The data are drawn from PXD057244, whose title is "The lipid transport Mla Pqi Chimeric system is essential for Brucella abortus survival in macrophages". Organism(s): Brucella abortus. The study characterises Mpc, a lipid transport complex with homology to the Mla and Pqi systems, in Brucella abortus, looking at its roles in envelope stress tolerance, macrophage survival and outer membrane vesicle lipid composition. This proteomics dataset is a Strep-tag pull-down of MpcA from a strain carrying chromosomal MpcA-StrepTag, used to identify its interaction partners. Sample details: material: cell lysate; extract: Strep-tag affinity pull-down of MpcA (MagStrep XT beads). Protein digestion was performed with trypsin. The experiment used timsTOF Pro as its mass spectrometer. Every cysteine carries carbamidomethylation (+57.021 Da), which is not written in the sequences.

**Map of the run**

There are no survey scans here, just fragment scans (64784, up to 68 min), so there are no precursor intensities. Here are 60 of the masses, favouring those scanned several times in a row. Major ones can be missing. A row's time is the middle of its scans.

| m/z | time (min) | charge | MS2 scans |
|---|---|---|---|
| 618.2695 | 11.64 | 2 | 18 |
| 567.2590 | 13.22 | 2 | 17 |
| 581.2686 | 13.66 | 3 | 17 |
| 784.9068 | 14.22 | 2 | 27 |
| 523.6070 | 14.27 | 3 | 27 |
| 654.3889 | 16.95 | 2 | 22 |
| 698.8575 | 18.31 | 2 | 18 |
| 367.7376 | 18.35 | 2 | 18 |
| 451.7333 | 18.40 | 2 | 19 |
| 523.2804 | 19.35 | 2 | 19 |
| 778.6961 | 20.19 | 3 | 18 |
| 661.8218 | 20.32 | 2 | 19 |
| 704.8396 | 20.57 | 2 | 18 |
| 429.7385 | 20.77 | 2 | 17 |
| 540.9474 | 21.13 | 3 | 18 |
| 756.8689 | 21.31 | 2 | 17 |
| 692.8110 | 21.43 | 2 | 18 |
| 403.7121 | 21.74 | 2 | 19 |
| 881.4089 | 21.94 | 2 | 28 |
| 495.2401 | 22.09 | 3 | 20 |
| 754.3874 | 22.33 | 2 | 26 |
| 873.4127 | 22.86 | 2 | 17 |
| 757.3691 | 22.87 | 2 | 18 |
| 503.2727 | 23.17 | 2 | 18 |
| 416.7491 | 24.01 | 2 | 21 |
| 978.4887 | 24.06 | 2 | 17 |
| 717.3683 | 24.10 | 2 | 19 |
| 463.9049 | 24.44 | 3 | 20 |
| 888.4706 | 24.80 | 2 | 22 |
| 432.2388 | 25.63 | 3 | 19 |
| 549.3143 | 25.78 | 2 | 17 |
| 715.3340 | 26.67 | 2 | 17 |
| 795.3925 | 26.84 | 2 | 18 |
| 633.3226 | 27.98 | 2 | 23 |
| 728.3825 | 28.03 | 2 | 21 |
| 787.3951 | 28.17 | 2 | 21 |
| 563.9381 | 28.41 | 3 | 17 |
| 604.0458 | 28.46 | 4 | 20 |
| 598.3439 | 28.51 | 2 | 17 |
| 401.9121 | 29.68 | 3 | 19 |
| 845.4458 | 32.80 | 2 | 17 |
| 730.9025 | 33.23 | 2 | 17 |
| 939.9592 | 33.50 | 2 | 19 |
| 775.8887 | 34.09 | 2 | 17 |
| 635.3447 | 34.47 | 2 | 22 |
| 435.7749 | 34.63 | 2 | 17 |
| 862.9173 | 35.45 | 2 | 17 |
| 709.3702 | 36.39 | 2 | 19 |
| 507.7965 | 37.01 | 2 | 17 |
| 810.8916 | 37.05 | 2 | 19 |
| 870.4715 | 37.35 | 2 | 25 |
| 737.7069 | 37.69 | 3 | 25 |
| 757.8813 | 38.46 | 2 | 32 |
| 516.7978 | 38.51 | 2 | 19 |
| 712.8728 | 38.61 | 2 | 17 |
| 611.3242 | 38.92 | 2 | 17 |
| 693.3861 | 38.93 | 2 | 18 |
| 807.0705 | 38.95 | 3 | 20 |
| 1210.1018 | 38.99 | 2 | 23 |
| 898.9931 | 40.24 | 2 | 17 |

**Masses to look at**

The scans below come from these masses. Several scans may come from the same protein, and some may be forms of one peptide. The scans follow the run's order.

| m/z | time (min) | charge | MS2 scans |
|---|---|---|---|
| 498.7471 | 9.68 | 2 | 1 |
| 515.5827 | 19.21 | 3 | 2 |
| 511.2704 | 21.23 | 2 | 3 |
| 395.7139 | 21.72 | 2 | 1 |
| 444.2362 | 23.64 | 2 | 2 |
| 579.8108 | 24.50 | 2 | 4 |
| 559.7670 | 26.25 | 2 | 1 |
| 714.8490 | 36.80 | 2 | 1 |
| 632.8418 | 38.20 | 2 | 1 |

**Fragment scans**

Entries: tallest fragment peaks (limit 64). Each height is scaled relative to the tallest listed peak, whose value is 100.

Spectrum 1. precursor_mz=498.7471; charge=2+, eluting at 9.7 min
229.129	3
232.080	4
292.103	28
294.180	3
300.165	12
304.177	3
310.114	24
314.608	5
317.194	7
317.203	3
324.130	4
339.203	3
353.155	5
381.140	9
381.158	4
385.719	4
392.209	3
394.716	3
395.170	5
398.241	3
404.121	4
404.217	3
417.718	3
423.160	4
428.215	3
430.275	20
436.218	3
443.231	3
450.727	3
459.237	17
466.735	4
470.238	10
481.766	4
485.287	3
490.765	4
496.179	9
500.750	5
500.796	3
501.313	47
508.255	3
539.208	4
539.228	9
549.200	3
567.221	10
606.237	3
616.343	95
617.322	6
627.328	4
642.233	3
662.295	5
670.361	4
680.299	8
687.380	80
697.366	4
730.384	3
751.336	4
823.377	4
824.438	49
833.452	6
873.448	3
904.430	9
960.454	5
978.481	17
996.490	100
Annotation: 229.129: y2-17, 292.103: b3-18, 300.165: y3-17, 310.114: b3, 317.194: y3, 324.130: DHA internal, 353.155: a4, 381.158: b4, 395.170: HADA internal, 404.217: y8-17^2+, 430.275: y4, 470.238: y9^2+, 496.179: b5, 501.313: y5, 549.200: b6-18, 567.221: b6, 616.343: y6, 662.295: b7-18, 670.361: y7-17, 680.299: b7, 687.380: y7, 751.336: b8, 824.438: y8, 996.490: parent
What it could be: {"GDHADALAAR": 0.99}
Source protein: Sulfatase (BruAb2_1121, Q576E2)

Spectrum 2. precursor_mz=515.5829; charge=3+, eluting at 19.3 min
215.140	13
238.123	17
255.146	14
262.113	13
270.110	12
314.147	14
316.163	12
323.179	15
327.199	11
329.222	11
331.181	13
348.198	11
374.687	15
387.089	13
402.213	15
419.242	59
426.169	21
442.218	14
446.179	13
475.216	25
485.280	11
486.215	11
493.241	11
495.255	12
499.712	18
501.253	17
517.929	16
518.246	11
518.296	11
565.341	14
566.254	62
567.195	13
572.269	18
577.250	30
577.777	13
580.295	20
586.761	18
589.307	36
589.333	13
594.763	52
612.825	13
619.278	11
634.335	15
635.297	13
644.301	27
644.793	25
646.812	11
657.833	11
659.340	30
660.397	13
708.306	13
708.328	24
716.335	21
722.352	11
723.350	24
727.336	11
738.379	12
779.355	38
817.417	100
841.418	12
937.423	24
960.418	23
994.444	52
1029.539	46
Annotation: 374.687: b9-18^2+, 402.213: y3-17, 419.242: y3, 566.254: y10^2+, 594.763: y11^2+, 635.297: y12-18^2+, 644.301: y12^2+, 708.306: y5, 722.352: y14^2+, 779.355: y6, 937.423: y8, 994.444: y9
What it could be: {"TGVVGHGGTACEPFR": 0.99}
Source protein: Sulfatase (BruAb2_1121, Q576E2)

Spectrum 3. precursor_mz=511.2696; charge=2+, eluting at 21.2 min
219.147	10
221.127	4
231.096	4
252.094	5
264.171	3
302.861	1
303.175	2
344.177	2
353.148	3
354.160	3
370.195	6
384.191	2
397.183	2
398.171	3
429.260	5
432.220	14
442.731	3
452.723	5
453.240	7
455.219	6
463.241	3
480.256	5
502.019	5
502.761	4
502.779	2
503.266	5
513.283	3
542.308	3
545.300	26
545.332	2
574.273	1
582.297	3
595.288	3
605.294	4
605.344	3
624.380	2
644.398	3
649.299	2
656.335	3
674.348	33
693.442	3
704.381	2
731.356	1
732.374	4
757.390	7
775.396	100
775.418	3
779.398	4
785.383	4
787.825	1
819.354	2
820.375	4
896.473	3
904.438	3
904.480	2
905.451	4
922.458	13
Annotation: 219.147: a2, 231.096: TE internal, 303.175: y2, 432.220: y3, 452.723: y7-18^2+, 502.761: parent-17^2+, 503.266: parent-17^2+ 13C, 545.300: y4, 656.335: y5-18, 674.348: y5, 757.390: y6-18, 775.396: y6, 904.438: y7-18, 905.451: y7-17, 922.458: y7
What it could be: {"VFTEIEQR": 0.99}
Source protein: Holo-[acyl-carrier-protein] synthase (acpS, Q57E83)

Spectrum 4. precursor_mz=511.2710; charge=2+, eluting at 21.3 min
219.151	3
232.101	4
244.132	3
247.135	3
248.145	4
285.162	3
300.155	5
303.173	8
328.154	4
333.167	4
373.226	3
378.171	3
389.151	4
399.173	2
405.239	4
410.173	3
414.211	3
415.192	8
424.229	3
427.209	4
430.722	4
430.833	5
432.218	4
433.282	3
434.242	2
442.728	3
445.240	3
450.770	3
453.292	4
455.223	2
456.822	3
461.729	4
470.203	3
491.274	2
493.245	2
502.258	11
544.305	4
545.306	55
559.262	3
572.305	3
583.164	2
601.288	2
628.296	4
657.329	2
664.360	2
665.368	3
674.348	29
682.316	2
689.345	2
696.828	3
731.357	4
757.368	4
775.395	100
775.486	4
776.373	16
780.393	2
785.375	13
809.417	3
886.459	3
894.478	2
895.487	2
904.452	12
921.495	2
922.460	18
The same precursor as scan 3 and at about the same time. The peaks in common include scan 3's y2, y3, y4, y5, y6 and y7.
Annotation: 219.151: a2, 303.173: y2, 414.211: y3-18, 415.192: y3-17, 432.218: y3, 461.729: y7^2+, 502.258: parent-18^2+, 545.306: y4, 572.305: b5-18, 657.329: y5-17, 674.348: y5, 775.395: y6, 904.452: y7-18, 922.460: y7
What it could be: {"VFTEIEQR": 0.99}
Source protein: Holo-[acyl-carrier-protein] synthase (acpS, Q57E83)

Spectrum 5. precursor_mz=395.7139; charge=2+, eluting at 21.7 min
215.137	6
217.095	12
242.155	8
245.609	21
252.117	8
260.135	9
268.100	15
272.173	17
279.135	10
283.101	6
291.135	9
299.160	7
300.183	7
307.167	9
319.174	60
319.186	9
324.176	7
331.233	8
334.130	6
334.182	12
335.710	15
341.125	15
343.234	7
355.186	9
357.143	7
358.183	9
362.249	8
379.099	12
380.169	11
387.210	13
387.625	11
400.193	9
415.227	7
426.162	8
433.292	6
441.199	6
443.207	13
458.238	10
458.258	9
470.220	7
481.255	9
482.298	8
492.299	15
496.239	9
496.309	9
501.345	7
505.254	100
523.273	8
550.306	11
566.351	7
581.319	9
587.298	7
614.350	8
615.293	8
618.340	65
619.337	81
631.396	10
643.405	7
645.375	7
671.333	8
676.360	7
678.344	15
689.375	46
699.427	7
Annotation: 319.174: y3, 458.238: ALWS internal, 505.254: y4, 618.340: y5, 689.375: y6
What it could be: {"TALWSGR": 0.98}
Source protein: Sulfatase (BruAb2_1121, Q576E2)

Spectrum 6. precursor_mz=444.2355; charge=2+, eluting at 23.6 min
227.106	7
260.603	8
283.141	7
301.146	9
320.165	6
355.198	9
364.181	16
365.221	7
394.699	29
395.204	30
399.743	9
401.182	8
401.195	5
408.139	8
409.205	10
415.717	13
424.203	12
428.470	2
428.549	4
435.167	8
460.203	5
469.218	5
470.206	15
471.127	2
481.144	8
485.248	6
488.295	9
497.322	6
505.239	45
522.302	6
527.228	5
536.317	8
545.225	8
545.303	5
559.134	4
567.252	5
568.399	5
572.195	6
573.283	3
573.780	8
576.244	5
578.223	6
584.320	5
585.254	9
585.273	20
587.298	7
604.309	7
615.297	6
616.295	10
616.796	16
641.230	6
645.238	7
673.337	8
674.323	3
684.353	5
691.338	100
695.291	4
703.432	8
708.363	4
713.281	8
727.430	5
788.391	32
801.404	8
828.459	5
Annotation: 301.146: y3-18, 365.221: b4-18, 394.699: y7^2+, 395.204: y7^2+ 13C, 401.182: VWD internal, 505.239: y4, 604.309: y5, 691.338: y6, 788.391: y7
What it could be: {"VPSVWDGK": 0.98}
Source protein: Sulfatase (BruAb2_1121, Q576E2)

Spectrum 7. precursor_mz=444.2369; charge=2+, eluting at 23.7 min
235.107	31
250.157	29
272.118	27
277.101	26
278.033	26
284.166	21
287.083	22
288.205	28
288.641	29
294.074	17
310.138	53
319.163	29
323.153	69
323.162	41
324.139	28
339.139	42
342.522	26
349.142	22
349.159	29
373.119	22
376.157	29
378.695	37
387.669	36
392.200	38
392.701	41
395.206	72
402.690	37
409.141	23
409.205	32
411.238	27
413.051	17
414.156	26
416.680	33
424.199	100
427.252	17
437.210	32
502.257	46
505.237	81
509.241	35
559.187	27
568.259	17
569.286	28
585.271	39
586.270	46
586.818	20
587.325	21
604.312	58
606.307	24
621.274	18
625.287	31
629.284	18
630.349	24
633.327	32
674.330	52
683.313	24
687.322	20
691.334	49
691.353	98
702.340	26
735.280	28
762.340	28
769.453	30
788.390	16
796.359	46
Same precursor as scan 6 and at about the same time. Shared peaks include that scan's y4, y5, y6 and y7.
Annotation: 284.166: b3, 319.163: y3, 505.237: y4, 604.312: y5, 691.334: y6, 788.390: y7
What it could be: {"VPSVWDGK": 0.90}
Source protein: Sulfatase (BruAb2_1121, Q576E2)

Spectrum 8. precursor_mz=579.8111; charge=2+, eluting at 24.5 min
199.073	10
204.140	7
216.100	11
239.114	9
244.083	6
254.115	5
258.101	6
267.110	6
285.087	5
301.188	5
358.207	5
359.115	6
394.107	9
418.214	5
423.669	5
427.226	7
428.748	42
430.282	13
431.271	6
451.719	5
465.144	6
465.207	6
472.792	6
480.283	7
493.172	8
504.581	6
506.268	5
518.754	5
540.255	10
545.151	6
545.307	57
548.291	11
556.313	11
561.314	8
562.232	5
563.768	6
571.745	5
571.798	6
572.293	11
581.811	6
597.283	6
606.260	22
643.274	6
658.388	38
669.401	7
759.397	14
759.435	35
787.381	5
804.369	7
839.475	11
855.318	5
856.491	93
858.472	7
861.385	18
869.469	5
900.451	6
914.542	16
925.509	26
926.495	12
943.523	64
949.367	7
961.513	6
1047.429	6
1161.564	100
Annotation: 199.073: b2-17, 216.100: b2, 428.748: y8^2+, 430.282: y4, 545.307: y5, 597.283: b6-17, 658.388: y6, 759.435: y7, 839.475: y8-17, 856.491: y8, 925.509: y9-18, 926.495: y9-17, 943.523: y9
What it could be: {"NTSPTIDAIAR": 0.99}
Source protein: Sulfatase (BruAb2_1121, Q576E2)

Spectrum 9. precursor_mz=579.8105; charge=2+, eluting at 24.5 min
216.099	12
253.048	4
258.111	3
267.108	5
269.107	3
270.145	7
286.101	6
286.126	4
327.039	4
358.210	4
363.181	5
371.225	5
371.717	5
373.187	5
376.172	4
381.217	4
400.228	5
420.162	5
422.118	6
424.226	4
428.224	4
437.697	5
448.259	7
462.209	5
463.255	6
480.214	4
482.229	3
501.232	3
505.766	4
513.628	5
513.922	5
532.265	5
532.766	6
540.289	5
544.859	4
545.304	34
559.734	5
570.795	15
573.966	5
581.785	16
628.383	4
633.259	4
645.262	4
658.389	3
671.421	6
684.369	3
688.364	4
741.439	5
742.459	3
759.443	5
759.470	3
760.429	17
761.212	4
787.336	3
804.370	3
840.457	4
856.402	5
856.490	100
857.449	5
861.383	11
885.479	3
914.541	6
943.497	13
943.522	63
Same precursor as scan 8 and at about the same time. Shared peaks include scan 8's b2, y5, y6, y7, y8 and y9.
Annotation: 216.099: b2, 286.101: b3-17, 463.255: y9-18^2+, 501.232: b5, 545.304: y5, 658.389: y6, 759.443: y7, 856.490: y8, 943.522: y9
What it could be: {"NTSPTIDAIAR": 0.99}
Source protein: Sulfatase (BruAb2_1121, Q576E2)

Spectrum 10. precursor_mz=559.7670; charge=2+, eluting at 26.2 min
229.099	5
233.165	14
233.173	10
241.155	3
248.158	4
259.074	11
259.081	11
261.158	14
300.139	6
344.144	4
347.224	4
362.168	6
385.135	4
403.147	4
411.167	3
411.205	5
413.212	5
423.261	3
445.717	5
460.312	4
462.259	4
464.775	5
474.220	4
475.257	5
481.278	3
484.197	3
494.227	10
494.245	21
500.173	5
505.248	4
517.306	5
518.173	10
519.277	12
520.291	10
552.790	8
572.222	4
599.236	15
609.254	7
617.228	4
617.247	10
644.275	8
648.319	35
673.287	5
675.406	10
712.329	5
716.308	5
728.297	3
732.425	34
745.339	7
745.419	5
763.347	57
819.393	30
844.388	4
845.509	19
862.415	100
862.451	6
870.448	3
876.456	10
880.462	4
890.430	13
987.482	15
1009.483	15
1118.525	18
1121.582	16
Annotation: 229.099: b2, 300.139: b3, 445.717: y8^2+, 494.227: y4, 494.245: y9^2+, 609.254: y5, 712.329: b7, 819.393: y7, 890.430: y8, 987.482: y9, 1118.525: parent
What it could be: {"MPAPIDSMEK": 0.99}
Source protein: Sulfatase (BruAb2_1121, Q576E2)

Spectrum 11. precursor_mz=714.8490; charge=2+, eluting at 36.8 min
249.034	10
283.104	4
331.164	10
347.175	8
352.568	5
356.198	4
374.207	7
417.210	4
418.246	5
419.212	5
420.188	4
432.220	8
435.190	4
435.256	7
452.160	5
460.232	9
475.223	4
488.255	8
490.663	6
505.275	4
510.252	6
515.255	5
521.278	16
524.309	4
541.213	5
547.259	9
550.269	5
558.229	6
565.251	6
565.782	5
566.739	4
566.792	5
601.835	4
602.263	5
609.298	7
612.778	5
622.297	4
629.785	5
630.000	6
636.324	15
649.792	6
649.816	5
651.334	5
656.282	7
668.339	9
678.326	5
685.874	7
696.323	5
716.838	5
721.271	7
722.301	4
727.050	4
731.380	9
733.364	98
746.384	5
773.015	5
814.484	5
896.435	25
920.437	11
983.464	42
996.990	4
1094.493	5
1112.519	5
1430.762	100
Annotation: 356.198: y3-18, 374.207: y3, 515.255: b5-18, 521.278: y4, 547.259: y9-18^2+, 629.785: y10^2+, 649.792: y11-17^2+, 678.326: b6-18, 696.323: b6, 733.364: y6, 896.435: y7, 983.464: y8, 1094.493: y9-17
What it could be: {"LGFQSYPDFQAR": 0.99}
Source protein: Transcriptional regulator, hypothetical (BruAb2_0501, Q578L4)

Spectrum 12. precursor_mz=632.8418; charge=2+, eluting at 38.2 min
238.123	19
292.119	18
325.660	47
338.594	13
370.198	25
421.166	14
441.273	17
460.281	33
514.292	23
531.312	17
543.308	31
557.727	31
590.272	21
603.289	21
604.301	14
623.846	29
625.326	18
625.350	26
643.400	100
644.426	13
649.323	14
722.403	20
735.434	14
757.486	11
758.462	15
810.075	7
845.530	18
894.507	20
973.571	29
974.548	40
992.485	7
Annotation: 421.166: b3, 460.281: y4, 514.292: y5-17, 531.312: y5, 603.289: b5-18, 623.846: parent-18^2+, 757.486: y7, 973.571: y9
What it could be: {"YQESLLALAEK": 0.99}
Source protein: Transcriptional regulator, hypothetical (BruAb2_0501, Q578L4)

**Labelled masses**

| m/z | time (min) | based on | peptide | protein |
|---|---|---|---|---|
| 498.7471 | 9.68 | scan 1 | GDHADALAAR | Sulfatase (Q576E2) |
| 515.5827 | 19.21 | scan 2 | TGVVGHGGTACEPFR | Sulfatase (Q576E2) |
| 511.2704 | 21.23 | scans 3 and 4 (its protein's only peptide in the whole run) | VFTEIEQR | acpS (rests on one peptide) |
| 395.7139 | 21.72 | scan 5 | TALWSGR | Sulfatase (Q576E2) |
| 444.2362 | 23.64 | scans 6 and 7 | VPSVWDGK | Sulfatase (Q576E2) |
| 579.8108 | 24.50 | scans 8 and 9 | NTSPTIDAIAR | Sulfatase (Q576E2) |
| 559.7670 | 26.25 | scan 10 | MPAPIDSMEK | Sulfatase (Q576E2) |
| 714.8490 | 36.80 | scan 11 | LGFQSYPDFQAR | Transcriptional regulator, hypothetical (Q578L4) |
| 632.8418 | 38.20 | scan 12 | YQESLLALAEK | Transcriptional regulator, hypothetical (Q578L4) |

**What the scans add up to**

- Scans 1, 2, 5, 6, 7, 8, 9 and 10: 6 peptides of Sulfatase (BruAb2_1121, Q576E2). These scans cover residues 24-34, 54-60, 65-79, 225-234, 335-342 and 474-483 of its 495 residues.
- Scans 11 and 12: 2 peptides of Transcriptional regulator, hypothetical (BruAb2_0501, Q578L4). These scans cover residues 100-111 and 231-241 of its 314 residues.